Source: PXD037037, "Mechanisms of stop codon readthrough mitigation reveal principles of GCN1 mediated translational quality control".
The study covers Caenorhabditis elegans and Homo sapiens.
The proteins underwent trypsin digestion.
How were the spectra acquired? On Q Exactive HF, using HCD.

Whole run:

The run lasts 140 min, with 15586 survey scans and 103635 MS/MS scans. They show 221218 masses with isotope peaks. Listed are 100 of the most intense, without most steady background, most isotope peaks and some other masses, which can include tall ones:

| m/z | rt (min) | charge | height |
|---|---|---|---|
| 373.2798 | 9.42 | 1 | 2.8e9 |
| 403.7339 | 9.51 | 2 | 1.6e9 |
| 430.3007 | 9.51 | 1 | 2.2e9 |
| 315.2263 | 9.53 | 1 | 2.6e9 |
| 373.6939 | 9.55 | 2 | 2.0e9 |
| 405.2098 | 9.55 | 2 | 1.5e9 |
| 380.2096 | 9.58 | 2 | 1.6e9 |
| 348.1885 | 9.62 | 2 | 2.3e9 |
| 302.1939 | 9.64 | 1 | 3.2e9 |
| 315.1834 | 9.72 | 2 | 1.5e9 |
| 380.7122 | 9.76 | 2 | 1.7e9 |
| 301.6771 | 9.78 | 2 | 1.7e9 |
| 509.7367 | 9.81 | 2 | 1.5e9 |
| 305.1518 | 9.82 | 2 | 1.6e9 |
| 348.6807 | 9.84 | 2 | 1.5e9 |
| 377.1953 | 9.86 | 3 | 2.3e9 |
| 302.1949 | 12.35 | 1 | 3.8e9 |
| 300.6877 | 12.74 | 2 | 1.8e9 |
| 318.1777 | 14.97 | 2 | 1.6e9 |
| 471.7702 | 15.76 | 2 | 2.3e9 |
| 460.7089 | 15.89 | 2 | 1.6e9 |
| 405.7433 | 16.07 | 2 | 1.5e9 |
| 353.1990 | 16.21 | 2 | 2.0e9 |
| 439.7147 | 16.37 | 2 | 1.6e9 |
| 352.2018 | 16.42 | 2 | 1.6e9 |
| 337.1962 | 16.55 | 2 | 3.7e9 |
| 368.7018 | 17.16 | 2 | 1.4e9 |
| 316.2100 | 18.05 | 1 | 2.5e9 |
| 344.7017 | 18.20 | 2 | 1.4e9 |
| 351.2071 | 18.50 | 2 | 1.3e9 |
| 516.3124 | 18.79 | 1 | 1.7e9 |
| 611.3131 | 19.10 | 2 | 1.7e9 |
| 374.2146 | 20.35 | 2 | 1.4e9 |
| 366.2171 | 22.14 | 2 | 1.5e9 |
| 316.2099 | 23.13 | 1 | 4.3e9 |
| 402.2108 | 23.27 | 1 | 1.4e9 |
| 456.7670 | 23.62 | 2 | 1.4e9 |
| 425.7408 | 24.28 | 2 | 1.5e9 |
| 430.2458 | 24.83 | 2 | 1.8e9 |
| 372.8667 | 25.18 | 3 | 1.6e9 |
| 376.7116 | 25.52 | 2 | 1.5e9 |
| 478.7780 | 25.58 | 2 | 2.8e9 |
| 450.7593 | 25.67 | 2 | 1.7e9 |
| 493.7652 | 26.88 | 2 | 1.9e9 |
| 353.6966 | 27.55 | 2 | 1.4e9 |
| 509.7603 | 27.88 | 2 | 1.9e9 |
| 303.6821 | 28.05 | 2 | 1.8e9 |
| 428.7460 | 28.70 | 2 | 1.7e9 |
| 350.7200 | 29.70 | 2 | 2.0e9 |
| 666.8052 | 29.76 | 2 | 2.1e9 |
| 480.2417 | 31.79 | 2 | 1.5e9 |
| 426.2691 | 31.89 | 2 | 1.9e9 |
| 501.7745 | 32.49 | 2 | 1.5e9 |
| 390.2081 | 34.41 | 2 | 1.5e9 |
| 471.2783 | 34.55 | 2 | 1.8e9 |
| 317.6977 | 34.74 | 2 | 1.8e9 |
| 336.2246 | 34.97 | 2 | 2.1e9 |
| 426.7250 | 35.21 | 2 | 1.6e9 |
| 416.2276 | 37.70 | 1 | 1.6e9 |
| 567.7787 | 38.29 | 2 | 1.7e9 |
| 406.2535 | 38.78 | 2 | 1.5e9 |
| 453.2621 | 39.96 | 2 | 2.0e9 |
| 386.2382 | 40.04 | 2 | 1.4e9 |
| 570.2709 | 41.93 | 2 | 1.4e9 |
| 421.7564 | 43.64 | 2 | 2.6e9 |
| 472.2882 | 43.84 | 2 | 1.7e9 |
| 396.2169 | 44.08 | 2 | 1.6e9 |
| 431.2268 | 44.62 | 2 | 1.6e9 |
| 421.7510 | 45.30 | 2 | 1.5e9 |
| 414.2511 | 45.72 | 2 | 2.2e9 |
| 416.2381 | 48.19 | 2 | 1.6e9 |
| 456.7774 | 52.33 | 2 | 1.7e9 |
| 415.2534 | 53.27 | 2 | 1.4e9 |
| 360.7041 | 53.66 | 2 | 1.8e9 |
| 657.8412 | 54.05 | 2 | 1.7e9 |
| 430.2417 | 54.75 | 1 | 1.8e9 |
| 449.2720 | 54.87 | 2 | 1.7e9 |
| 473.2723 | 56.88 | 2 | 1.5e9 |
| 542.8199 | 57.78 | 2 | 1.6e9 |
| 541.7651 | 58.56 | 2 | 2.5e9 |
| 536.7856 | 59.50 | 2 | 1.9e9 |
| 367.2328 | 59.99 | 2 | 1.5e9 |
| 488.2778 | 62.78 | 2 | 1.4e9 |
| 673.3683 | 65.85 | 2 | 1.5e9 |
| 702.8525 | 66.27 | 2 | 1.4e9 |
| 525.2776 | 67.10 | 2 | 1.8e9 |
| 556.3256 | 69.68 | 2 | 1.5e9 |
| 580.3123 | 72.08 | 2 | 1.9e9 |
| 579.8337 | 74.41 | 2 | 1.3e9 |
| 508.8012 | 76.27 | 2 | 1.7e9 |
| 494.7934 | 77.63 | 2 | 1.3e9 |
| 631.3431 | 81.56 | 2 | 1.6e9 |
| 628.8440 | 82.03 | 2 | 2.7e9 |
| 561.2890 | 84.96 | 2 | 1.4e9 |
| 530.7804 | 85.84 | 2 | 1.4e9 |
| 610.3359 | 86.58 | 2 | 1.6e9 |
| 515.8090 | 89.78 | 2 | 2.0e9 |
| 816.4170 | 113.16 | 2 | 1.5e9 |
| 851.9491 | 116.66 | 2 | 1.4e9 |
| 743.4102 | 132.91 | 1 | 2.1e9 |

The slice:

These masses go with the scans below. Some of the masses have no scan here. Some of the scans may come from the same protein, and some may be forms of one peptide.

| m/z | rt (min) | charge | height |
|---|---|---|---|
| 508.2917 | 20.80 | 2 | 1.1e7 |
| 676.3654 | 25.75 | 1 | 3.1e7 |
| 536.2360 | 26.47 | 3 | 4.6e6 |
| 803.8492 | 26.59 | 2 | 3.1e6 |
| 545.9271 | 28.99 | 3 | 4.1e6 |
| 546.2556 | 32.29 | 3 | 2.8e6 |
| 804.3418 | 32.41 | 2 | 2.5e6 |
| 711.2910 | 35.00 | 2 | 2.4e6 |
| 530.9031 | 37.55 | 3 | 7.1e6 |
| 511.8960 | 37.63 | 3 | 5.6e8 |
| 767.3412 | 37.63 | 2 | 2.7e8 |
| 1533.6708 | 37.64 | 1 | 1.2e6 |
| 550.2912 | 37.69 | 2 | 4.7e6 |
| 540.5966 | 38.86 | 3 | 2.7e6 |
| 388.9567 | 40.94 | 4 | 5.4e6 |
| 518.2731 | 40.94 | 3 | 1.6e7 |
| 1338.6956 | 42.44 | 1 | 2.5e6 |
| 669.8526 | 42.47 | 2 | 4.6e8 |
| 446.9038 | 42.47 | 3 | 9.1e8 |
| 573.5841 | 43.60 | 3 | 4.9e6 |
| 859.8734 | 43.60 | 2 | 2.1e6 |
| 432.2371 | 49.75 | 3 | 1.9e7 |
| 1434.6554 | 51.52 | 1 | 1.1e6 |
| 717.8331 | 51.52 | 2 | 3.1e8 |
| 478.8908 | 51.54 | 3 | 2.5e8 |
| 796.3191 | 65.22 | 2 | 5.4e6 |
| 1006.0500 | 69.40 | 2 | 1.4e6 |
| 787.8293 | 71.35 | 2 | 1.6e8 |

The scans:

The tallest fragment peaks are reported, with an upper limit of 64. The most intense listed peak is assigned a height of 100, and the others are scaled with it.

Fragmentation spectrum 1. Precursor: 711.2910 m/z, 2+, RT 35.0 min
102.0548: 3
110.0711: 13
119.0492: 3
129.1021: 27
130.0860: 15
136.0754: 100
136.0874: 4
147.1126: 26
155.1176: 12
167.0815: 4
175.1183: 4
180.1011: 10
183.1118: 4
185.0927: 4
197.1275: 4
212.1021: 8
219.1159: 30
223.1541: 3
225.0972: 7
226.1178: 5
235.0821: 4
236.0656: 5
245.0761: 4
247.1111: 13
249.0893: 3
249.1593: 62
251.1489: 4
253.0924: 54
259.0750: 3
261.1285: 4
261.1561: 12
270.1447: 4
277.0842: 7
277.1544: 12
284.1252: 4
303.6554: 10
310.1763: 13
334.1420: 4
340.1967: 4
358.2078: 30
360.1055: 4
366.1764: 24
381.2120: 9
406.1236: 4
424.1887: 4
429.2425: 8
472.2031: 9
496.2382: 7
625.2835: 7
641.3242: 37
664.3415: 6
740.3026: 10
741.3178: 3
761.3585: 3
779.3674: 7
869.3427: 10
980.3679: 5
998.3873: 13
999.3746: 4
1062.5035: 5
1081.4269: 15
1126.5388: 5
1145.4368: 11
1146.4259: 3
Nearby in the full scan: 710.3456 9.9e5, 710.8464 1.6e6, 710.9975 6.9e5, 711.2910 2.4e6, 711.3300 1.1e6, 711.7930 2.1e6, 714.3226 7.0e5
Match: YLM[+15.9949]EEDEDAYK 99%
Protein: Large ribosomal subunit protein uL18 (RPL5, P46777, Homo sapiens)
Fragment assignments:
m/z 102.0548: imm. E
m/z 129.1021: y1-18
m/z 130.0860: y1-17
m/z 136.0754: imm. Y
m/z 147.1126: y1
m/z 245.0761: internal-ED
m/z 249.0893: internal-M[+15.9949]E-28
m/z 249.1593: a2
m/z 259.0750: internal-M[+15.9949]E-18
m/z 277.0842: internal-M[+15.9949]E
m/z 277.1544: b2
m/z 310.1763: y2
m/z 360.1055: internal-DED
m/z 381.2120: y3
m/z 406.1236: internal-M[+15.9949]EE
m/z 424.1887: b3
m/z 496.2382: y4
m/z 625.2835: y5
m/z 740.3026: y6
m/z 869.3427: y7
m/z 980.3679: y8-18
m/z 998.3873: y8
m/z 1081.4269: y9-64
m/z 1145.4368: y9

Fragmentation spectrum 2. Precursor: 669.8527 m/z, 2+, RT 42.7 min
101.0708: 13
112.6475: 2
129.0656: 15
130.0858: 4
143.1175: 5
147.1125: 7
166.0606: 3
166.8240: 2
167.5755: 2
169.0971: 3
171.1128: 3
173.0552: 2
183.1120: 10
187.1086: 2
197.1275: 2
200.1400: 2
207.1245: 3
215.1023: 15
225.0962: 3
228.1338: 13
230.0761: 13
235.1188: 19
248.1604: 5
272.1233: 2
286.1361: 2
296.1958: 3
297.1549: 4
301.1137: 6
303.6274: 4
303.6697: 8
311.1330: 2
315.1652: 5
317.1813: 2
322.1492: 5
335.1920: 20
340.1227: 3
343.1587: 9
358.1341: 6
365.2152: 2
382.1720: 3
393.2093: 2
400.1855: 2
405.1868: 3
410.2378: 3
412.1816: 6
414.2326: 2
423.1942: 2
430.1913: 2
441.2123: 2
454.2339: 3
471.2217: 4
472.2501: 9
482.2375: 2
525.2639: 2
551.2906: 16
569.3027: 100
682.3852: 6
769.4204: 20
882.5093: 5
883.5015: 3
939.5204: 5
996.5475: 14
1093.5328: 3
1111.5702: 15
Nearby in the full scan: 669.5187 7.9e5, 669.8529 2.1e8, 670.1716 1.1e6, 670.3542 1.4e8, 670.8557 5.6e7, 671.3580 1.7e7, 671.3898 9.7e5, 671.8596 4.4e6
Match: GAVDGGLSIPHSTK 99%
Protein: Large ribosomal subunit protein uL18 (RPL5, P46777, Homo sapiens)
Fragment assignments:
m/z 101.0708: a2
m/z 129.0656: b2
m/z 130.0858: y1-17
m/z 143.1175: internal-AV-28
m/z 147.1125: y1
m/z 171.1128: internal-AV
m/z 173.0552: internal-DG
m/z 187.1086: internal-VD-28
m/z 200.1400: a3
m/z 207.1245: internal-PH-28
m/z 215.1023: internal-VD
m/z 225.0962: internal-HS
m/z 228.1338: b3
m/z 230.0761: internal-DGG
m/z 235.1188: internal-PH
m/z 248.1604: y2
m/z 272.1233: internal-VDG
m/z 315.1652: a4
m/z 317.1813: y3-18
m/z 322.1492: internal-PHS
m/z 335.1920: y3
m/z 343.1587: b4
m/z 382.1720: b5-18
m/z 400.1855: b5
m/z 472.2501: y4
m/z 551.2906: y5-18
m/z 569.3027: y5
m/z 682.3852: y6
m/z 769.4204: y7
m/z 882.5093: y8
m/z 939.5204: y9
m/z 996.5475: y10
m/z 1111.5702: y11

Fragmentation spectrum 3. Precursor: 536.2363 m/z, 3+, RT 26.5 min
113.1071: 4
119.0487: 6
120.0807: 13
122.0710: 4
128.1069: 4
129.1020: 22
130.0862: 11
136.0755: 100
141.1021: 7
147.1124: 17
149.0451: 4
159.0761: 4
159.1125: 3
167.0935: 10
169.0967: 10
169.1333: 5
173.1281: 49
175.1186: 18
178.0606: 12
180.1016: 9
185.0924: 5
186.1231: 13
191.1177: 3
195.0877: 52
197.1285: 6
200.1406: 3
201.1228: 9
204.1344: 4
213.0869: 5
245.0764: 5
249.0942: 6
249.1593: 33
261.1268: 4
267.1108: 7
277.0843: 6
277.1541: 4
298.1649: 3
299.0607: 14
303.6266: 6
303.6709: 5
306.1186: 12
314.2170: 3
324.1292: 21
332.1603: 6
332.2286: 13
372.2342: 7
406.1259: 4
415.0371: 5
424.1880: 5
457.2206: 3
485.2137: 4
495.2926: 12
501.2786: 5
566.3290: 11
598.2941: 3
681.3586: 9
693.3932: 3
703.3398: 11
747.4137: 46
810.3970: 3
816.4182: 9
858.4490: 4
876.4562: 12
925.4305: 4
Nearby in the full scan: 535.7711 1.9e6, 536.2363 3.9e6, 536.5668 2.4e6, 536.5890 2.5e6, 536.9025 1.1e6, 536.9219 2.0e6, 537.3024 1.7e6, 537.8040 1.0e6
Compared with scan 1, this peptide measures about 185.12 Da heavier. The peaks in common include scan 1's b2, b3 and y1. Moved by the same mass: that scan's y2 to 495.2926 (y3 here), y3 to 566.3290 (y4 here), y4 to 681.3586 (y5 here), y5 to 810.3970 (y6 here), y6 to 925.4305 (y7 here).
Match: YLM[+15.9949]EEDEDAYK[+57.0215]K 75%
Protein: Large ribosomal subunit protein uL18 (RPL5, P46777, Homo sapiens), if the peptide is right
Fragment assignments:
m/z 129.1020: y1-18
m/z 130.0862: y1-17
m/z 136.0755: imm. Y
m/z 147.1124: y1
m/z 249.1593: a2
m/z 277.1541: b2
m/z 314.2170: y2-18
m/z 332.2286: y2
m/z 406.1259: internal-M[+15.9949]EE
m/z 424.1880: b3
m/z 495.2926: y3
m/z 566.3290: y4
m/z 681.3586: y5
m/z 810.3970: y6
m/z 925.4305: y7

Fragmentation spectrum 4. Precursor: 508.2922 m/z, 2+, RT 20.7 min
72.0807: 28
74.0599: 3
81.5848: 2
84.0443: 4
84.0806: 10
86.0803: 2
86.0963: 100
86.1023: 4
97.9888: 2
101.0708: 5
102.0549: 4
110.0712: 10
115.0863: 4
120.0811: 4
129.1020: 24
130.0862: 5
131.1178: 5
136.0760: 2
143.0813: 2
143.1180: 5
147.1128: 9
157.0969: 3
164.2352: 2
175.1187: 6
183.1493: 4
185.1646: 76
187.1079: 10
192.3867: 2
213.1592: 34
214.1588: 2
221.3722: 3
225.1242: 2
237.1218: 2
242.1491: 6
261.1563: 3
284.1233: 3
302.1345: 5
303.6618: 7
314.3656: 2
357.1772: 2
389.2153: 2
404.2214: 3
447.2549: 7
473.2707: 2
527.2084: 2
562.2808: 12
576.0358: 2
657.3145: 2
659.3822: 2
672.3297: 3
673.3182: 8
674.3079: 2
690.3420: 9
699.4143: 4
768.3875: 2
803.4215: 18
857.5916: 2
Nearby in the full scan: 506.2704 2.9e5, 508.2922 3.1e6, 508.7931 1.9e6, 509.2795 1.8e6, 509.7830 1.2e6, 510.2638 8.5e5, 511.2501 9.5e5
Match: LVIQDK[+58.0055]NK 75%
Protein: Large ribosomal subunit protein uL18 (RPL5, P46777, Homo sapiens), if the peptide is right
Fragment assignments:
m/z 72.0807: imm. V
m/z 84.0443: imm. Q-17
m/z 84.0806: imm. K-17
m/z 86.0963: imm. L/I
m/z 101.0708: imm. Q
m/z 129.1020: y1-18
m/z 130.0862: y1-17
m/z 147.1128: y1
m/z 185.1646: a2
m/z 213.1592: b2
m/z 242.1491: internal-IQ
m/z 261.1563: y2
m/z 302.1345: internal-DK[+58.0055]
m/z 357.1772: internal-IQD
m/z 447.2549: y3
m/z 562.2808: y4
m/z 672.3297: y5-18
m/z 673.3182: y5-17
m/z 690.3420: y5
m/z 803.4215: y6

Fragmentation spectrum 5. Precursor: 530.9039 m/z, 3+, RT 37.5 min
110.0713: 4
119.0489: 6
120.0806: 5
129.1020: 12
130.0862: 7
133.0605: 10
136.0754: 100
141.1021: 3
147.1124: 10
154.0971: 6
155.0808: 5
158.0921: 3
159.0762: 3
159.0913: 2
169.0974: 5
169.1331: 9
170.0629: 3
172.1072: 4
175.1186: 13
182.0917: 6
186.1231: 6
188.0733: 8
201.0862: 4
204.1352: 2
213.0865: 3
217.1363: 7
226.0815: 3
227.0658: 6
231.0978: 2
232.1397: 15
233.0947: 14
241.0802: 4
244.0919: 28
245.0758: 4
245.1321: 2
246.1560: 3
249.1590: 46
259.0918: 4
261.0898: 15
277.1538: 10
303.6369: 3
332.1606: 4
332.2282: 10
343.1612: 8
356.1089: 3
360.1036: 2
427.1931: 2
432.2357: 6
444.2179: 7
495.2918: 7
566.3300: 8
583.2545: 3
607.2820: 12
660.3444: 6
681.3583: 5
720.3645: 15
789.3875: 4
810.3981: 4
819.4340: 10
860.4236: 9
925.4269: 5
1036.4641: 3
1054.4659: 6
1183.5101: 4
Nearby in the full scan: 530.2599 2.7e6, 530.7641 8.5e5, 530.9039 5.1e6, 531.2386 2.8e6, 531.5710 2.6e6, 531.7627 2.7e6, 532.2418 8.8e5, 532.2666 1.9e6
Match: YLMEEDEDAYK[+57.0215]K 75%
Protein: Large ribosomal subunit protein uL18 (RPL5, P46777, Homo sapiens), if the peptide is right
Fragment assignments:
m/z 129.1020: y1-18
m/z 130.0862: y1-17
m/z 136.0754: imm. Y
m/z 147.1124: y1
m/z 217.1363: internal-LM-28
m/z 227.0658: internal-ED-18
m/z 231.0978: internal-EE-28
m/z 233.0947: internal-ME-28
m/z 241.0802: internal-EE-18
m/z 245.0758: internal-ED
m/z 245.1321: internal-LM
m/z 249.1590: a2
m/z 259.0918: internal-EE
m/z 261.0898: internal-ME
m/z 277.1538: b2
m/z 332.2282: y2
m/z 360.1036: internal-DED
m/z 495.2918: y3
m/z 566.3300: y4
m/z 583.2545: y9-18^2
m/z 681.3583: y5
m/z 810.3981: y6
m/z 925.4269: y7
m/z 1036.4641: y8-18
m/z 1054.4659: y8
m/z 1183.5101: y9

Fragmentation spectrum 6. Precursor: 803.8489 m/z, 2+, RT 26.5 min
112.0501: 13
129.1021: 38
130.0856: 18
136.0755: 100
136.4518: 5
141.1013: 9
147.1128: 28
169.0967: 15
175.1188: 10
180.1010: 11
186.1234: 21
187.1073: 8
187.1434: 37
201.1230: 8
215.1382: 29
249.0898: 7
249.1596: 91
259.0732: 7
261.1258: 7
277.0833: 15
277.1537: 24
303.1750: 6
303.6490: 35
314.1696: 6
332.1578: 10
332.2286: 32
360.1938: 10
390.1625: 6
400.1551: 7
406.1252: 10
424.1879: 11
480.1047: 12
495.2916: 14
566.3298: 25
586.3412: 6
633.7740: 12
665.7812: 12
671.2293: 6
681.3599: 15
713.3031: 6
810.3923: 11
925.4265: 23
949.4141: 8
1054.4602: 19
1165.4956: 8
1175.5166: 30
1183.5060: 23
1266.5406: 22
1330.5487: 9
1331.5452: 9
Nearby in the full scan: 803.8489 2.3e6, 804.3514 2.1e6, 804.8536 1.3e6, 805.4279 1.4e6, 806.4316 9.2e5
Against scan 1, this peptide measures about 185.12 Da heavier. Shared peaks include scan 1's b2, b3 and y1. Shifted by that mass: scan 1's y2 to 495.2916 (y3 here), y3 to 566.3298 (y4 here), y4 to 681.3599 (y5 here), y5 to 810.3923 (y6 here), y6 to 925.4265 (y7 here).
Match: YLM[+15.9949]EEDEDAYK[+57.0215]K 90%
Protein: Large ribosomal subunit protein uL18 (RPL5, P46777, Homo sapiens)
Fragment assignments:
m/z 129.1021: y1-18
m/z 130.0856: y1-17
m/z 136.0755: imm. Y
m/z 147.1128: y1
m/z 249.0898: internal-M[+15.9949]E-28
m/z 249.1596: a2
m/z 259.0732: internal-M[+15.9949]E-18
m/z 261.1258: internal-LM[+15.9949]
m/z 277.0833: internal-M[+15.9949]E
m/z 277.1537: b2
m/z 332.2286: y2
m/z 360.1938: b3-64
m/z 406.1252: internal-M[+15.9949]EE
m/z 424.1879: b3
m/z 495.2916: y3
m/z 566.3298: y4
m/z 633.7740: y10-64^2
m/z 665.7812: y10^2
m/z 681.3599: y5
m/z 713.3031: y11-18^2
m/z 810.3923: y6
m/z 925.4265: y7
m/z 1054.4602: y8
m/z 1165.4956: y9-18
m/z 1183.5060: y9
m/z 1266.5406: y10-64
m/z 1330.5487: y10
m/z 1331.5452: y10 iso1

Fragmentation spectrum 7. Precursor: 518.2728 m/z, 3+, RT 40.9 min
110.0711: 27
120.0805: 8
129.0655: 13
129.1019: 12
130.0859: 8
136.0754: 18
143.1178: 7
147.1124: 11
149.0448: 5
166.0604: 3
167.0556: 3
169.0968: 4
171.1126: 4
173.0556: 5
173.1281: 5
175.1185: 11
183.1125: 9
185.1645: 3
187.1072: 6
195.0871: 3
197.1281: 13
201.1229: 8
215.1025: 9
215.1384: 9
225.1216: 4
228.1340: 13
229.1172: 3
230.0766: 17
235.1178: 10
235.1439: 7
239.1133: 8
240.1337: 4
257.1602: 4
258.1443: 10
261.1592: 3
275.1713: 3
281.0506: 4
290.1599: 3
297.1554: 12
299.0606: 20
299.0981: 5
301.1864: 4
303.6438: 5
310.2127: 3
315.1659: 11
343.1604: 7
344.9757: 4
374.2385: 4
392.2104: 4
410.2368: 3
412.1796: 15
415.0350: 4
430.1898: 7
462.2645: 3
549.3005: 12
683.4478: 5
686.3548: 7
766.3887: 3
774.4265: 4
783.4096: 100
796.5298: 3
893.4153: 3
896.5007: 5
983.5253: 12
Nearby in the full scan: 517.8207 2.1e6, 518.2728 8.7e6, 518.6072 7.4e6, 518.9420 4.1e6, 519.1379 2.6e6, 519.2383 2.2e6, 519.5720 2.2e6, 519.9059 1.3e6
Against scan 2, the neutral mass is about 214.11 Da heavier. Recurring here: scan 2's b2, b3 and b4. Moved by the same mass: that scan's y2 to 462.2645 (y3 here), y3 to 549.3005 (y4 here), y4 to 686.3548 (y5 here), y5 to 783.4096 (y6 here), y6 to 896.5007 (y7 here).
Match: GAVDGGLSIPHSTK[+58.0055]R 75%
Protein: Large ribosomal subunit protein uL18 (RPL5, P46777, Homo sapiens), if the peptide is right
Fragment assignments:
m/z 110.0711: imm. H
m/z 129.0655: b2
m/z 175.1185: y1
m/z 228.1340: b3
m/z 230.0766: internal-DGG
m/z 240.1337: internal-GLS-18
m/z 258.1443: internal-GLS
m/z 315.1659: a4
m/z 343.1604: b4
m/z 392.2104: y6^2
m/z 462.2645: y3
m/z 549.3005: y4
m/z 686.3548: y5
m/z 766.3887: y6-17
m/z 783.4096: y6
m/z 896.5007: y7
m/z 983.5253: y8

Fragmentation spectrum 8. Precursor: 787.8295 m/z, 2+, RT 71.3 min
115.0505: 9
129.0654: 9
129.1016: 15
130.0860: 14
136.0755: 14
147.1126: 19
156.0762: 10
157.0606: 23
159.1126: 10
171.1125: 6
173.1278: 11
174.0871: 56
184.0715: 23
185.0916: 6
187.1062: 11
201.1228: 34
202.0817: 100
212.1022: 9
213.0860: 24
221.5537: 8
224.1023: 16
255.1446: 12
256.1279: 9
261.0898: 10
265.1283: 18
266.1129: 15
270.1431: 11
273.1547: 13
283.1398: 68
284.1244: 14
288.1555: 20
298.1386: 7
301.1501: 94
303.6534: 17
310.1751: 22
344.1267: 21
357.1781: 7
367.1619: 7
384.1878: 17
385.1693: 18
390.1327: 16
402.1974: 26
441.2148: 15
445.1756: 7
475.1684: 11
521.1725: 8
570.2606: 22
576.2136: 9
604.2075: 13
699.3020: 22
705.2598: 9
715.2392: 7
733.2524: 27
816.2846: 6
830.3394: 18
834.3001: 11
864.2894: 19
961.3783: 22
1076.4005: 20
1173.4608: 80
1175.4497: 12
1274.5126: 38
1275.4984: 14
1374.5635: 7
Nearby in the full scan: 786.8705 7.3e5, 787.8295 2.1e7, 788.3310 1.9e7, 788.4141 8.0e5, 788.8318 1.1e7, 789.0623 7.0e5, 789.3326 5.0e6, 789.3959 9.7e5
Match: NSVTPDMMEEMYK 99%
Protein: Large ribosomal subunit protein uL18 (RPL5, P46777, Homo sapiens)
Fragment assignments:
m/z 129.1016: y1-18
m/z 130.0860: y1-17
m/z 136.0755: imm. Y
m/z 147.1126: y1
m/z 159.1126: internal-SV-28
m/z 173.1278: internal-VT-28
m/z 174.0871: a2
m/z 184.0715: b2-18
m/z 185.0916: internal-PD-28
m/z 187.1062: internal-SV
m/z 201.1228: internal-VT
m/z 202.0817: b2
m/z 213.0860: internal-PD
m/z 261.0898: internal-ME
m/z 270.1431: internal-SVT-18
m/z 273.1547: a3
m/z 283.1398: b3-18
m/z 284.1244: b3-17
m/z 288.1555: internal-SVT
m/z 301.1501: b3
m/z 310.1751: y2
m/z 344.1267: internal-PDM
m/z 384.1878: b4-18
m/z 385.1693: b4-17
m/z 390.1327: internal-MEE
m/z 402.1974: b4
m/z 441.2148: y3
m/z 445.1756: internal-TPDM
m/z 475.1684: internal-PDMM
m/z 521.1725: internal-MMEE
m/z 570.2606: y4
m/z 604.2075: internal-PDMME
m/z 699.3020: y5
m/z 733.2524: internal-PDMMEE
m/z 830.3394: y6
m/z 961.3783: y7
m/z 1076.4005: y8
m/z 1173.4608: y9
m/z 1274.5126: y10

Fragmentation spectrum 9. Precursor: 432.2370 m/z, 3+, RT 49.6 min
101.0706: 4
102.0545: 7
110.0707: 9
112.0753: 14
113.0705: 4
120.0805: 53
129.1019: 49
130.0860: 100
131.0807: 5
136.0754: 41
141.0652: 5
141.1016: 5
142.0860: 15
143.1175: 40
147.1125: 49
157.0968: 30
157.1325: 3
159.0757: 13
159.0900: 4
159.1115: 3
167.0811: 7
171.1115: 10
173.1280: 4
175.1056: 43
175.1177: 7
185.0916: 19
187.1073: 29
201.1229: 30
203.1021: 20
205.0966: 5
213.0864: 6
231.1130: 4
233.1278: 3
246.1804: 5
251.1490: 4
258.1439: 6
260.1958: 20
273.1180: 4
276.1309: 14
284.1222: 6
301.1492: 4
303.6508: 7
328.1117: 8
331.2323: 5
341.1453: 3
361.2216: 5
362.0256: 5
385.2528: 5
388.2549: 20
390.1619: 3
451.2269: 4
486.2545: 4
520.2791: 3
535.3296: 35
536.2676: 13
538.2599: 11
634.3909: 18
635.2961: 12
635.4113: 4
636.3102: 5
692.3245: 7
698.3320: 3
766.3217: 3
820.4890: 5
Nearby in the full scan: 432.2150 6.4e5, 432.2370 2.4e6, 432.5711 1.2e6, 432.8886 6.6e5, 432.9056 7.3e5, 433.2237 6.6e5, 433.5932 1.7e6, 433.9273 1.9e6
Match: TTTGNK[+58.0055]VFGALK 75%
Protein: Large ribosomal subunit protein uL18 (RPL5, P46777, Homo sapiens), if the peptide is right
Fragment assignments:
m/z 120.0805: imm. F
m/z 129.1019: y1-18
m/z 130.0860: y1-17
m/z 131.0807: internal-TG-28
m/z 141.0652: internal-TG-18
m/z 147.1125: y1
m/z 159.0757: internal-TG
m/z 175.1056: a2
m/z 185.0916: b2-18
m/z 203.1021: b2
m/z 205.0966: internal-FG
m/z 260.1958: y2
m/z 273.1180: internal-TGN
m/z 301.1492: internal-NK[+58.0055]
m/z 331.2323: y3
m/z 388.2549: y4
m/z 634.3909: y6
m/z 820.4890: y7

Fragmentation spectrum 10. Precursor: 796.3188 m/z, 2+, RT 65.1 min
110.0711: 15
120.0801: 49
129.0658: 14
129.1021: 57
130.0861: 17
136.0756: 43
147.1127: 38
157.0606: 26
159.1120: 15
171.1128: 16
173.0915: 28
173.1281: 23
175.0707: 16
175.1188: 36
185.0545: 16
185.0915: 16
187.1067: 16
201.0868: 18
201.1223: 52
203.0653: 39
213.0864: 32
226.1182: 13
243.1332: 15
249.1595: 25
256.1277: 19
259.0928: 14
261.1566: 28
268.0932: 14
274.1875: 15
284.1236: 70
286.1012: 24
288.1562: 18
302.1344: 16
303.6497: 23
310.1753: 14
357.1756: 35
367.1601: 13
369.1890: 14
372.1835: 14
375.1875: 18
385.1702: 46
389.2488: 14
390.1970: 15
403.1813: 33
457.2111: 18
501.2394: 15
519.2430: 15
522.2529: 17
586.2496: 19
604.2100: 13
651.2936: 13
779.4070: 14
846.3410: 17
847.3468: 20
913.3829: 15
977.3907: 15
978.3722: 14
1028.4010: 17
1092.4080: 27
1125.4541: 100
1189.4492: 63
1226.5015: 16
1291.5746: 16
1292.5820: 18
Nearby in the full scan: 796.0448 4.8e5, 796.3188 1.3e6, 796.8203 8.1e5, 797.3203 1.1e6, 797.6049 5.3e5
Match: N[+0.9840]SVTPDMMEEM[+15.9949]YK 98%
Protein: Large ribosomal subunit protein uL18 (RPL5, P46777, Homo sapiens)
Fragment assignments:
m/z 129.1021: y1-18
m/z 130.0861: y1-17
m/z 136.0756: imm. Y
m/z 147.1127: y1
m/z 175.0707: a2
m/z 185.0545: b2-18
m/z 203.0653: b2
m/z 284.1236: b3-18
m/z 288.1562: internal-SVT
m/z 302.1344: b3
m/z 310.1753: y2
m/z 375.1875: a4
m/z 385.1702: b4-18
m/z 403.1813: b4
m/z 457.2111: y3
m/z 522.2529: y4-64
m/z 586.2496: y4
m/z 604.2100: internal-PDMME
m/z 651.2936: y5-64
m/z 846.3410: y6
m/z 913.3829: y7-64
m/z 977.3907: y7
m/z 1028.4010: y8-64
m/z 1092.4080: y8
m/z 1125.4541: y9-64
m/z 1189.4492: y9
m/z 1226.5015: y10-64

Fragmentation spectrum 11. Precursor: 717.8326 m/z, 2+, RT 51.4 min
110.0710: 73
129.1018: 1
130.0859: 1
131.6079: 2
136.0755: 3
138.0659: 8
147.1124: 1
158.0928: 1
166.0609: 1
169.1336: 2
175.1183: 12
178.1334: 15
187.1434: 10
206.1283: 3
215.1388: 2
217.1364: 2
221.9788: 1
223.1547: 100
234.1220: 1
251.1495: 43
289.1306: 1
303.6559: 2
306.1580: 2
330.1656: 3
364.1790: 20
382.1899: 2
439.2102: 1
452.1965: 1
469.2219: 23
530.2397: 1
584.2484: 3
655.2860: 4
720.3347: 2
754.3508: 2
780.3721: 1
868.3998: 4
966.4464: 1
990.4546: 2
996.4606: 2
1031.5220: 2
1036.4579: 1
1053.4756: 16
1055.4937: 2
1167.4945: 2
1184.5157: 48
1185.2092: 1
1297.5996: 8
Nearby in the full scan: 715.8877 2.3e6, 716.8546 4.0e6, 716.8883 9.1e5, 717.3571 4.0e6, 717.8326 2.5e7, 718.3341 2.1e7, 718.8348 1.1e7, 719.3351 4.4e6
Match: HIMGQNVADYMR 99%
Protein: Large ribosomal subunit protein uL18 (RPL5, P46777, Homo sapiens)
Fragment assignments:
m/z 110.0710: imm. H
m/z 136.0755: imm. Y
m/z 158.0928: y1-17
m/z 175.1183: y1
m/z 223.1547: a2
m/z 251.1495: b2
m/z 289.1306: y2-17
m/z 306.1580: y2
m/z 364.1790: b3-18
m/z 382.1899: b3
m/z 439.2102: b4
m/z 452.1965: y3-17
m/z 469.2219: y3
m/z 584.2484: y4
m/z 655.2860: y5
m/z 754.3508: y6
m/z 868.3998: y7
m/z 966.4464: b9
m/z 996.4606: y8
m/z 1036.4579: y9-17
m/z 1053.4756: y9
m/z 1167.4945: y10-17
m/z 1184.5157: y10
m/z 1297.5996: y11

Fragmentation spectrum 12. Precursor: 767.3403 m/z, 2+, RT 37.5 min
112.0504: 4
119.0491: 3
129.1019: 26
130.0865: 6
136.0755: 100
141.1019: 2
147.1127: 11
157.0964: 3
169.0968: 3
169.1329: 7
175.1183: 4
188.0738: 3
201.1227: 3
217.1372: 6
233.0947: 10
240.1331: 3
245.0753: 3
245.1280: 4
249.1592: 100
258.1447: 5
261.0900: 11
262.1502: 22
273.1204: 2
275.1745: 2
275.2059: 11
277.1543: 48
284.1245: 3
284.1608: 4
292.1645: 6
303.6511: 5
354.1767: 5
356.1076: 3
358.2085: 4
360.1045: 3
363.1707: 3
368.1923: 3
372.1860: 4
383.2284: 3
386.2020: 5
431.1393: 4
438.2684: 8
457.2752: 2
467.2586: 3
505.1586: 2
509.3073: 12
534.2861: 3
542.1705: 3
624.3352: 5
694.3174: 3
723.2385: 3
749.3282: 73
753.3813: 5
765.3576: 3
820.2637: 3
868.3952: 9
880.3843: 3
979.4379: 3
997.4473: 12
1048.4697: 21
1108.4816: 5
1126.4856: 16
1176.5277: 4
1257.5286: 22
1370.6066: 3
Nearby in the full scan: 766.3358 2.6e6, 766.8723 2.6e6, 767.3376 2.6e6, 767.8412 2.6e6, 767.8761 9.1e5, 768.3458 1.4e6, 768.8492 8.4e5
Relative to scan 6, the neutral mass is about 73.02 Da lighter. Shared peaks include that scan's b2 and y1. Moved by the same mass: scan 6's y10 to 1257.5286.
Match: YLMEEDEDAYKK 99%
Protein: Large ribosomal subunit protein uL18 (RPL5, P46777, Homo sapiens)
Fragment assignments:
m/z 129.1019: y1-18
m/z 130.0865: y1-17
m/z 136.0755: imm. Y
m/z 147.1127: y1
m/z 233.0947: internal-ME-28
m/z 245.0753: internal-ED
m/z 249.1592: a2
m/z 261.0900: internal-ME
m/z 275.2059: y2
m/z 277.1543: b2
m/z 292.1645: internal-YK
m/z 360.1045: internal-DED
m/z 368.1923: y6-18^2
m/z 431.1393: internal-DEDA
m/z 438.2684: y3
m/z 505.1586: internal-MEED
m/z 509.3073: y4
m/z 624.3352: y5
m/z 753.3813: y6
m/z 868.3952: y7
m/z 979.4379: y8-18
m/z 997.4473: y8
m/z 1108.4816: y9-18
m/z 1126.4856: y9
m/z 1257.5286: y10
m/z 1370.6066: y11
Likely also present: VGLSGAPADAC[+57.0215]STAQK/2 at m/z 766.87, with b2 157.0964, y5 534.2861, y6 694.3174, y7 765.3576, y8 880.3843, y10 1048.4697, y12 1176.5277

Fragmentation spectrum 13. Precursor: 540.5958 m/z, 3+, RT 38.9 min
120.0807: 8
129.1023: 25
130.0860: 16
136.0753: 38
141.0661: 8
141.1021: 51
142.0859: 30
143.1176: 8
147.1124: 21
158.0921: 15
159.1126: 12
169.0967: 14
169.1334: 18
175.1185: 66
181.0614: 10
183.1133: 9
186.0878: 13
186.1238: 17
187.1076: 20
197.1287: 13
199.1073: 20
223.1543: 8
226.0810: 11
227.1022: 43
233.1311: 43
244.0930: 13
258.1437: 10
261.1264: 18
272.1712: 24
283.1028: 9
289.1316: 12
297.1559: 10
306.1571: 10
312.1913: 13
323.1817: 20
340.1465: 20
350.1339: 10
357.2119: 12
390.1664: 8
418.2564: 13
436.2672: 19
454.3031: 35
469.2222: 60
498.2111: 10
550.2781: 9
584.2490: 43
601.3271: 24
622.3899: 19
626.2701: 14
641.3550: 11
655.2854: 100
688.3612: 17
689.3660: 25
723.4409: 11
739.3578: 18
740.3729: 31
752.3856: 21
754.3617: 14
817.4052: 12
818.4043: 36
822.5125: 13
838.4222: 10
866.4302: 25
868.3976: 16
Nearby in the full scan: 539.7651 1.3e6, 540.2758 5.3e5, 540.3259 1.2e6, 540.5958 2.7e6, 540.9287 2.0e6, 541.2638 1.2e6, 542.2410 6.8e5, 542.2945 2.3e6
Relative to scan 11, this peptide measures about 185.11 Da heavier. Shared peaks include scan 11's y1, y2, y3, y4, y5, y6 and y7. Moved by the same mass: scan 11's b2 to 436.2672 (b3 here).
Match: K[+57.0215]HIMGQNVADYMR 65% or [+57.0215]-KHIMGQNVADYMR 20%
Protein: Large ribosomal subunit protein uL18 (RPL5, P46777, Homo sapiens)
Fragment assignments (best match):
m/z 136.0753: imm. Y
m/z 158.0921: y1-17
m/z 175.1185: y1
m/z 289.1316: y2-17
m/z 306.1571: y2
m/z 323.1817: b2
m/z 350.1339: internal-ADY
m/z 418.2564: b3-18
m/z 436.2672: b3
m/z 469.2222: y3
m/z 550.2781: b4-17
m/z 584.2490: y4
m/z 655.2854: y5
m/z 752.3856: b6
m/z 754.3617: y6
m/z 866.4302: b7
m/z 868.3976: y7

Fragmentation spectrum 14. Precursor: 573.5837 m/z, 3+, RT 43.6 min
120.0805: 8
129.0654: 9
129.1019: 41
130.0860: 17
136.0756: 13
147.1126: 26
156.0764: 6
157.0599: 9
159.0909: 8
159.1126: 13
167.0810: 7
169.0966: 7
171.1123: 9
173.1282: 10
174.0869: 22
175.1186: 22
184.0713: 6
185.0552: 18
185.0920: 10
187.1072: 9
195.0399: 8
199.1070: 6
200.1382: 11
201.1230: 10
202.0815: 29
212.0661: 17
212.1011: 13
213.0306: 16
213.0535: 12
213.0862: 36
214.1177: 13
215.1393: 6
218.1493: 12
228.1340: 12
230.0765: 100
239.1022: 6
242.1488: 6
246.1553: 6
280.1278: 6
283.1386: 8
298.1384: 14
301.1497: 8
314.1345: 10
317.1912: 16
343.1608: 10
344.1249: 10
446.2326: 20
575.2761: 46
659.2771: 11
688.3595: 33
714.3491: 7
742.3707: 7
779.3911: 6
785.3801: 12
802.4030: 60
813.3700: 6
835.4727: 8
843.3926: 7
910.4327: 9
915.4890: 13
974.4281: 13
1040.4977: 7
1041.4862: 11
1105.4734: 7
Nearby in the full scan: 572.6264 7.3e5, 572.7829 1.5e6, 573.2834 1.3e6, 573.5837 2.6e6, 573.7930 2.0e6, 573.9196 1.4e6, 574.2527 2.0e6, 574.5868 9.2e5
Compared with scan 8, the neutral mass is about 144.08 Da heavier. The peaks in common include scan 8's b2, b3 and y1. Shifted by that mass: that scan's y4 to 714.3491 (y5 here), y5 to 843.3926 (y6 here), y6 to 974.4281 (y7 here), y7 to 1105.4734 (y8 here).
Match: NSVTPDMMEEM[+15.9949]YKK 99%
Protein: Large ribosomal subunit protein uL18 (RPL5, P46777, Homo sapiens)
Fragment assignments:
m/z 129.1019: y1-18
m/z 130.0860: y1-17
m/z 136.0756: imm. Y
m/z 147.1126: y1
m/z 174.0869: a2
m/z 184.0713: b2-18
m/z 185.0552: b2-17
m/z 202.0815: b2
m/z 283.1386: b3-18
m/z 301.1497: b3
m/z 314.1345: internal-TPD
m/z 344.1249: internal-PDM
m/z 659.2771: y10^2
m/z 714.3491: y5
m/z 779.3911: y6-64
m/z 843.3926: y6
m/z 910.4327: y7-64
m/z 974.4281: y7
m/z 1105.4734: y8

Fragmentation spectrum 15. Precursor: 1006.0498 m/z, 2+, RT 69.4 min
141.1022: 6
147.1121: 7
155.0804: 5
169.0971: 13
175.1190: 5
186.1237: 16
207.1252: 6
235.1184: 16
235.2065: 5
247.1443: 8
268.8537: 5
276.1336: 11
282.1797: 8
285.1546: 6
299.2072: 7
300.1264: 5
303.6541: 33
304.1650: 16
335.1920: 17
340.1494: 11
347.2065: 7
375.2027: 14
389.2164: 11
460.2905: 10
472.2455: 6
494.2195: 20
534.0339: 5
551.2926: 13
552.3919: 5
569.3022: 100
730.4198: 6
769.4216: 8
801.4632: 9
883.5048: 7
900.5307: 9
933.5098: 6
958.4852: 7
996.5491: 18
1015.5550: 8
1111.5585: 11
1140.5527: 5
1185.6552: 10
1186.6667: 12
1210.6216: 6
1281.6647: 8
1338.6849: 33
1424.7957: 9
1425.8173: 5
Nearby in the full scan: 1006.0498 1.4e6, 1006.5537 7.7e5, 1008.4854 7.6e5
Against scan 2, this peptide measures about 672.39 Da heavier. The peaks in common include that scan's y1, y3, y4, y5, y7, y10 and y11. Moved by the same mass: scan 2's b2 to 801.4632 (b8 here), b3 to 900.5307 (b9 here), b4 to 1015.5550 (b10 here).
Match: VFGALK[+57.0215]GAVDGGLSIPHSTK 75%
Protein: Large ribosomal subunit protein uL18 (RPL5, P46777, Homo sapiens), if the peptide is right
Fragment assignments:
m/z 147.1121: y1
m/z 207.1252: internal-PH-28
m/z 235.1184: internal-PH
m/z 247.1443: b2
m/z 276.1336: internal-FGA
m/z 299.2072: internal-LK[+57.0215]
m/z 304.1650: b3
m/z 335.1920: y3
m/z 347.2065: a4
m/z 375.2027: b4
m/z 389.2164: internal-FGAL
m/z 472.2455: y4
m/z 551.2926: y5-18
m/z 569.3022: y5
m/z 730.4198: b7
m/z 769.4216: y7
m/z 801.4632: b8
m/z 883.5048: b9-17
m/z 900.5307: b9
m/z 996.5491: y10
m/z 1015.5550: b10
m/z 1111.5585: y11
m/z 1210.6216: y12
m/z 1281.6647: y13
m/z 1338.6849: y14
m/z 1424.7957: b15-18

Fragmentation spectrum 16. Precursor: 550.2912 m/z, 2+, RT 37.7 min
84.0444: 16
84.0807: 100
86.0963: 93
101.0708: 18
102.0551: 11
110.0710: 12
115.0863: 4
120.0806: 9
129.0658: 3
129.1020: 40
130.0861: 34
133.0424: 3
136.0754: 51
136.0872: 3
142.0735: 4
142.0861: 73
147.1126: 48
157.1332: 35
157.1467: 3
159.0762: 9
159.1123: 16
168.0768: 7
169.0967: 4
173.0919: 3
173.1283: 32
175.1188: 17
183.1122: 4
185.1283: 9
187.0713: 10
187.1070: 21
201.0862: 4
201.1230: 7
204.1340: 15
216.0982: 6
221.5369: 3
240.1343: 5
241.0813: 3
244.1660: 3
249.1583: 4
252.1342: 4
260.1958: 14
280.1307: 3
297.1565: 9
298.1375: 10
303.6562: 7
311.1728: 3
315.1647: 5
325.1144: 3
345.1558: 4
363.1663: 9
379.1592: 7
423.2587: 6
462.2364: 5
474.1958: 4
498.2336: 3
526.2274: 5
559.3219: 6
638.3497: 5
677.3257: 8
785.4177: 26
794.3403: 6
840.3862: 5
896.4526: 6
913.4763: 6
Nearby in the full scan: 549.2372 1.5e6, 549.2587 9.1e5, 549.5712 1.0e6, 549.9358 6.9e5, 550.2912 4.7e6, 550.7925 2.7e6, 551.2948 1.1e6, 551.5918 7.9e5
Match: K[+58.0055]QFSQYIK 75%
Protein: Large ribosomal subunit protein uL18 (RPL5, P46777, Homo sapiens), if the peptide is right
Fragment assignments:
m/z 84.0444: imm. Q-17
m/z 84.0807: imm. K-17
m/z 86.0963: imm. L/I
m/z 101.0708: imm. Q
m/z 120.0806: imm. F
m/z 129.1020: y1-18
m/z 130.0861: y1-17
m/z 136.0754: imm. Y
m/z 147.1126: y1
m/z 159.1123: a1
m/z 260.1958: y2
m/z 297.1565: b2-18
m/z 298.1375: b2-17
m/z 315.1647: b2
m/z 345.1558: internal-QFS-18
m/z 363.1663: internal-QFS
m/z 379.1592: internal-SQY
m/z 423.2587: y3
m/z 462.2364: b3
m/z 526.2274: internal-FSQY
m/z 638.3497: y5
m/z 677.3257: b5
m/z 785.4177: y6
m/z 840.3862: b6
m/z 896.4526: y7-17
m/z 913.4763: y7

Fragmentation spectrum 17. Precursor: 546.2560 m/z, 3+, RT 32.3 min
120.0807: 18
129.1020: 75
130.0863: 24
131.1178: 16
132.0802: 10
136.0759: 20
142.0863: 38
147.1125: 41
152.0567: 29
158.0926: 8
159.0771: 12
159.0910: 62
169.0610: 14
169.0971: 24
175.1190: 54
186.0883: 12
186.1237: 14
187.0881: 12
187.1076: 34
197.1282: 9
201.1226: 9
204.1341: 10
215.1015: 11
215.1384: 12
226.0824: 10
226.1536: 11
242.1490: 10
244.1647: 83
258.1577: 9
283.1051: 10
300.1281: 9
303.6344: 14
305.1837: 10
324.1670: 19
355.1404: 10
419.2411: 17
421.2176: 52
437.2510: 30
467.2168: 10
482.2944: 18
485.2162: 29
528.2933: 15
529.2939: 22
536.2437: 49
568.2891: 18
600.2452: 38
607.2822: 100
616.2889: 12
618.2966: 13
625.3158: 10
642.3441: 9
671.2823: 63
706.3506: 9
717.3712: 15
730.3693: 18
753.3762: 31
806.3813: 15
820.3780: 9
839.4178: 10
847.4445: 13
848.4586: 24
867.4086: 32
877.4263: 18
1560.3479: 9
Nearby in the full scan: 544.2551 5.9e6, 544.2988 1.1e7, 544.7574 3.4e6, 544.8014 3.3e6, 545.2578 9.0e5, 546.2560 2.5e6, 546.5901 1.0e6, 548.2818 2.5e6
Match: K[+58.0055]HIMGQNVADYM[+15.9949]R 75%
Protein: Large ribosomal subunit protein uL18 (RPL5, P46777, Homo sapiens), if the peptide is right
Fragment assignments:
m/z 136.0759: imm. Y
m/z 158.0926: y1-17
m/z 175.1190: y1
m/z 258.1577: y2-64
m/z 300.1281: internal-GQN
m/z 324.1670: b2
m/z 419.2411: b3-18
m/z 421.2176: y3-64
m/z 437.2510: b3
m/z 485.2162: y3
m/z 536.2437: y4-64
m/z 568.2891: b4
m/z 600.2452: y4
m/z 607.2822: y5-64
m/z 625.3158: b5
m/z 671.2823: y5
m/z 706.3506: y6-64
m/z 753.3762: b6
m/z 839.4178: a7
m/z 867.4086: b7

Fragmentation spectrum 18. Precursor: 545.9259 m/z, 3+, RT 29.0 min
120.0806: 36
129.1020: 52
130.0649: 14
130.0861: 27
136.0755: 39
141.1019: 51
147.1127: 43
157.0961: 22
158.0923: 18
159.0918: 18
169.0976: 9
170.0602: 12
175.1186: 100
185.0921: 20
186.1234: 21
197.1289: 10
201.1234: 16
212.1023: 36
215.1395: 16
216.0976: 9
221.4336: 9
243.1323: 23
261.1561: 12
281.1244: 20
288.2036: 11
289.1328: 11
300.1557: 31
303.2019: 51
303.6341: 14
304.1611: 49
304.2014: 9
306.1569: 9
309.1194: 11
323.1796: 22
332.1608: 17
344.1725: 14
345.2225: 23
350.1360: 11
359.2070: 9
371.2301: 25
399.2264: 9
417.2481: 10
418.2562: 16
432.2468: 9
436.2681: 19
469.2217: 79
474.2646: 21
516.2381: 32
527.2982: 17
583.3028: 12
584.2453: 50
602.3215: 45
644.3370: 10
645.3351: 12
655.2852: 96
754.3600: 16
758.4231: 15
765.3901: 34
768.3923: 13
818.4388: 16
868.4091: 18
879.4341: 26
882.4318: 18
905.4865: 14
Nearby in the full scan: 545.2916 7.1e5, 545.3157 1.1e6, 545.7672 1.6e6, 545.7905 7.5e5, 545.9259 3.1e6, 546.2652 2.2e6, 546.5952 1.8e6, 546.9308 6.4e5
Against scan 11, the neutral mass is about 201.11 Da heavier. The peaks in common include that scan's y1, y2, y3, y4, y5, y6 and y7. Moved by the same mass: scan 11's b3 to 583.3028 (b4 here).
Match: K[+57.0215]HIM[+15.9949]GQNVADYMR 65% or KH[+57.0215]IM[+15.9949]GQNVADYMR 15% or [+57.0215]-KHIM[+15.9949]GQNVADYMR 10%
Protein: Large ribosomal subunit protein uL18 (RPL5, P46777, Homo sapiens)
Fragment assignments (best match):
m/z 136.0755: imm. Y
m/z 158.0923: y1-17
m/z 175.1186: y1
m/z 289.1328: y2-17
m/z 306.1569: y2
m/z 323.1796: b2
m/z 350.1360: internal-ADY
m/z 418.2562: b3-18
m/z 436.2681: b3
m/z 469.2217: y3
m/z 583.3028: b4
m/z 584.2453: y4
m/z 655.2852: y5
m/z 754.3600: y6
m/z 768.3923: b6
m/z 868.4091: y7
m/z 882.4318: b7

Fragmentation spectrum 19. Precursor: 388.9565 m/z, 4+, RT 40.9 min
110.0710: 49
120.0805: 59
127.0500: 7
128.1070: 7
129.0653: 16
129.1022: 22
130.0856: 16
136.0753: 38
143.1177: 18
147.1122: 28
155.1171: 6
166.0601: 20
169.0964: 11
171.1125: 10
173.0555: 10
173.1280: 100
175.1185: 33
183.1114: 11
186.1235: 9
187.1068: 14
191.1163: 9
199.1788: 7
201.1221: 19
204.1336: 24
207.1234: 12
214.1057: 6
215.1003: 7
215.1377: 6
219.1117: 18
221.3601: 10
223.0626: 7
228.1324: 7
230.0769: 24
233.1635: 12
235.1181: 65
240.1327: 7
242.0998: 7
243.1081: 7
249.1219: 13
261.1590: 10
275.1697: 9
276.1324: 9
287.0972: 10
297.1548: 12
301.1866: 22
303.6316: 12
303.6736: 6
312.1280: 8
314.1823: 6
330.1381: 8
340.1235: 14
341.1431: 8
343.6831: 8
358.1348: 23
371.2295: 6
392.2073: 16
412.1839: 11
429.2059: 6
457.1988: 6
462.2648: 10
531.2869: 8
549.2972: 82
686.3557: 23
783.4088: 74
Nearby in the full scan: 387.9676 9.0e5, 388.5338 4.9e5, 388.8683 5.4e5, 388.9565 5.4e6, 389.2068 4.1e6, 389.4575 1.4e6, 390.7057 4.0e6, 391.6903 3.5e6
Against scan 2, this peptide measures about 214.11 Da heavier. Shared peaks include that scan's b2 and b3. Shifted by that mass: scan 2's y2 to 462.2648 (y3 here), y3 to 549.2972 (y4 here), y4 to 686.3557 (y5 here), y5 to 783.4088 (y6 here).
Match: GAVDGGLSIPHSTK[+58.0055]R 75%
Protein: Large ribosomal subunit protein uL18 (RPL5, P46777, Homo sapiens), if the peptide is right
Fragment assignments:
m/z 110.0710: imm. H
m/z 129.0653: b2
m/z 175.1185: y1
m/z 228.1324: b3
m/z 230.0769: internal-DGG
m/z 343.6831: y5^2
m/z 371.2295: internal-GLSI
m/z 392.2073: y6^2
m/z 429.2059: a6
m/z 457.1988: b6
m/z 462.2648: y3
m/z 531.2869: y4-18
m/z 549.2972: y4
m/z 686.3557: y5
m/z 783.4088: y6

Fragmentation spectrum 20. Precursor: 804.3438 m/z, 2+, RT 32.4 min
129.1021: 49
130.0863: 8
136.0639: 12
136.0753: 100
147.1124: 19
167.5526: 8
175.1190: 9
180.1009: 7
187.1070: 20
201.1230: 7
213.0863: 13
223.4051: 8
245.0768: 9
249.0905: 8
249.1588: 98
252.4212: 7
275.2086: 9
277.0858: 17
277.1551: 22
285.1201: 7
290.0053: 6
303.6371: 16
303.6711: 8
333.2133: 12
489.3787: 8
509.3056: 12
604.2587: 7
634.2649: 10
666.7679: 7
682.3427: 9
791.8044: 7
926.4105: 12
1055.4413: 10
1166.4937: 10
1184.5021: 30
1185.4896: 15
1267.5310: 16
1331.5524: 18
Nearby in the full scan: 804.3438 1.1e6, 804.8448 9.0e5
Against scan 6, the neutral mass is about 0.99 Da heavier. The peaks in common include that scan's b2 and y1. Shifted by that mass: scan 6's y2 to 333.2133, y5 to 682.3427, y7 to 926.4105, y8 to 1055.4413, y9 to 1184.5021.
Match: YLM[+15.9949]EEDEDAYK[+58.0055]K 60%
Protein: Large ribosomal subunit protein uL18 (RPL5, P46777, Homo sapiens), if the peptide is right
Fragment assignments:
m/z 129.1021: y1-18
m/z 130.0863: y1-17
m/z 136.0753: imm. Y
m/z 147.1124: y1
m/z 245.0768: internal-ED
m/z 249.0905: internal-M[+15.9949]E-28
m/z 249.1588: a2
m/z 277.0858: internal-M[+15.9949]E
m/z 277.1551: b2
m/z 333.2133: y2
m/z 682.3427: y5
m/z 926.4105: y7
m/z 1055.4413: y8
m/z 1166.4937: y9-18
m/z 1184.5021: y9
m/z 1267.5310: y10-64
m/z 1331.5524: y10

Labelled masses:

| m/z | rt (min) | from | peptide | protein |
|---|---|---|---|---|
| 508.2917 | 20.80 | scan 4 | LVIQDK[+58.0055]NK (uncertain) | RPL5, if the peptide is right |
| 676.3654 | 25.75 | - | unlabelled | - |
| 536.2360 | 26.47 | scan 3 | YLM[+15.9949]EEDEDAYK[+57.0215]K (uncertain) | RPL5, if the peptide is right |
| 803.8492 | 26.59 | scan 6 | YLM[+15.9949]EEDEDAYK[+57.0215]K | RPL5 |
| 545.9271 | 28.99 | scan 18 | K[+57.0215]HIM[+15.9949]GQNVADYMR (site uncertain) | RPL5 |
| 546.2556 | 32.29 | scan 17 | K[+58.0055]HIMGQNVADYM[+15.9949]R (uncertain) | RPL5, if the peptide is right |
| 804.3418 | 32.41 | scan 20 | YLM[+15.9949]EEDEDAYK[+58.0055]K (uncertain) | RPL5, if the peptide is right |
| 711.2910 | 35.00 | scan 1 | YLM[+15.9949]EEDEDAYK | RPL5 |
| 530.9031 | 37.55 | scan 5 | YLMEEDEDAYK[+57.0215]K (uncertain) | RPL5, if the peptide is right |
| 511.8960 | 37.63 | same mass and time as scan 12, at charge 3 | YLMEEDEDAYKK | RPL5 |
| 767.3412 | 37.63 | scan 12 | YLMEEDEDAYKK | RPL5 |
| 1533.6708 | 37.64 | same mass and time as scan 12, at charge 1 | YLMEEDEDAYKK | RPL5 |
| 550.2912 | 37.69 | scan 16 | K[+58.0055]QFSQYIK (uncertain) | RPL5, if the peptide is right |
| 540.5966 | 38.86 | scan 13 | K[+57.0215]HIMGQNVADYMR (site uncertain) | RPL5 |
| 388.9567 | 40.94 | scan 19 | GAVDGGLSIPHSTK[+58.0055]R (uncertain) | RPL5, if the peptide is right |
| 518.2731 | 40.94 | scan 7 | GAVDGGLSIPHSTK[+58.0055]R (uncertain) | RPL5, if the peptide is right |
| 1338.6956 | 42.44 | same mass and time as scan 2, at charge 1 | GAVDGGLSIPHSTK | RPL5 |
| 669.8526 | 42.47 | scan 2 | GAVDGGLSIPHSTK | RPL5 |
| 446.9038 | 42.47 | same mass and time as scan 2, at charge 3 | GAVDGGLSIPHSTK | RPL5 |
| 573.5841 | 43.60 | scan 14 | NSVTPDMMEEM[+15.9949]YKK | RPL5 |
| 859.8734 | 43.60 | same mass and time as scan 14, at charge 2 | NSVTPDMMEEM[+15.9949]YKK | RPL5 |
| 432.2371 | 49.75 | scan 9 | TTTGNK[+58.0055]VFGALK (uncertain) | RPL5, if the peptide is right |
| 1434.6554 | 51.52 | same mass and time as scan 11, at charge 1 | HIMGQNVADYMR | RPL5 |
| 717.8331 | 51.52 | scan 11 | HIMGQNVADYMR | RPL5 |
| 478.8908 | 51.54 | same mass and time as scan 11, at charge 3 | HIMGQNVADYMR | RPL5 |
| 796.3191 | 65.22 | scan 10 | N[+0.9840]SVTPDMMEEM[+15.9949]YK | RPL5 |
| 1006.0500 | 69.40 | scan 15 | VFGALK[+57.0215]GAVDGGLSIPHSTK (uncertain) | RPL5, if the peptide is right |
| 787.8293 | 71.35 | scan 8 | NSVTPDMMEEMYK | RPL5 |

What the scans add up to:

- Scans 1, 2, 6, 8, 10, 11, 12, 13, 14 and 18: 7 peptides of Large ribosomal subunit protein uL18 (RPL5, P46777, Homo sapiens). These scans cover residues 165-178, 197-221 and 229-242 of its 297 residues. Scans 3, 4, 5, 7, 9, 15, 16, 17, 19 and 20 may belong here too.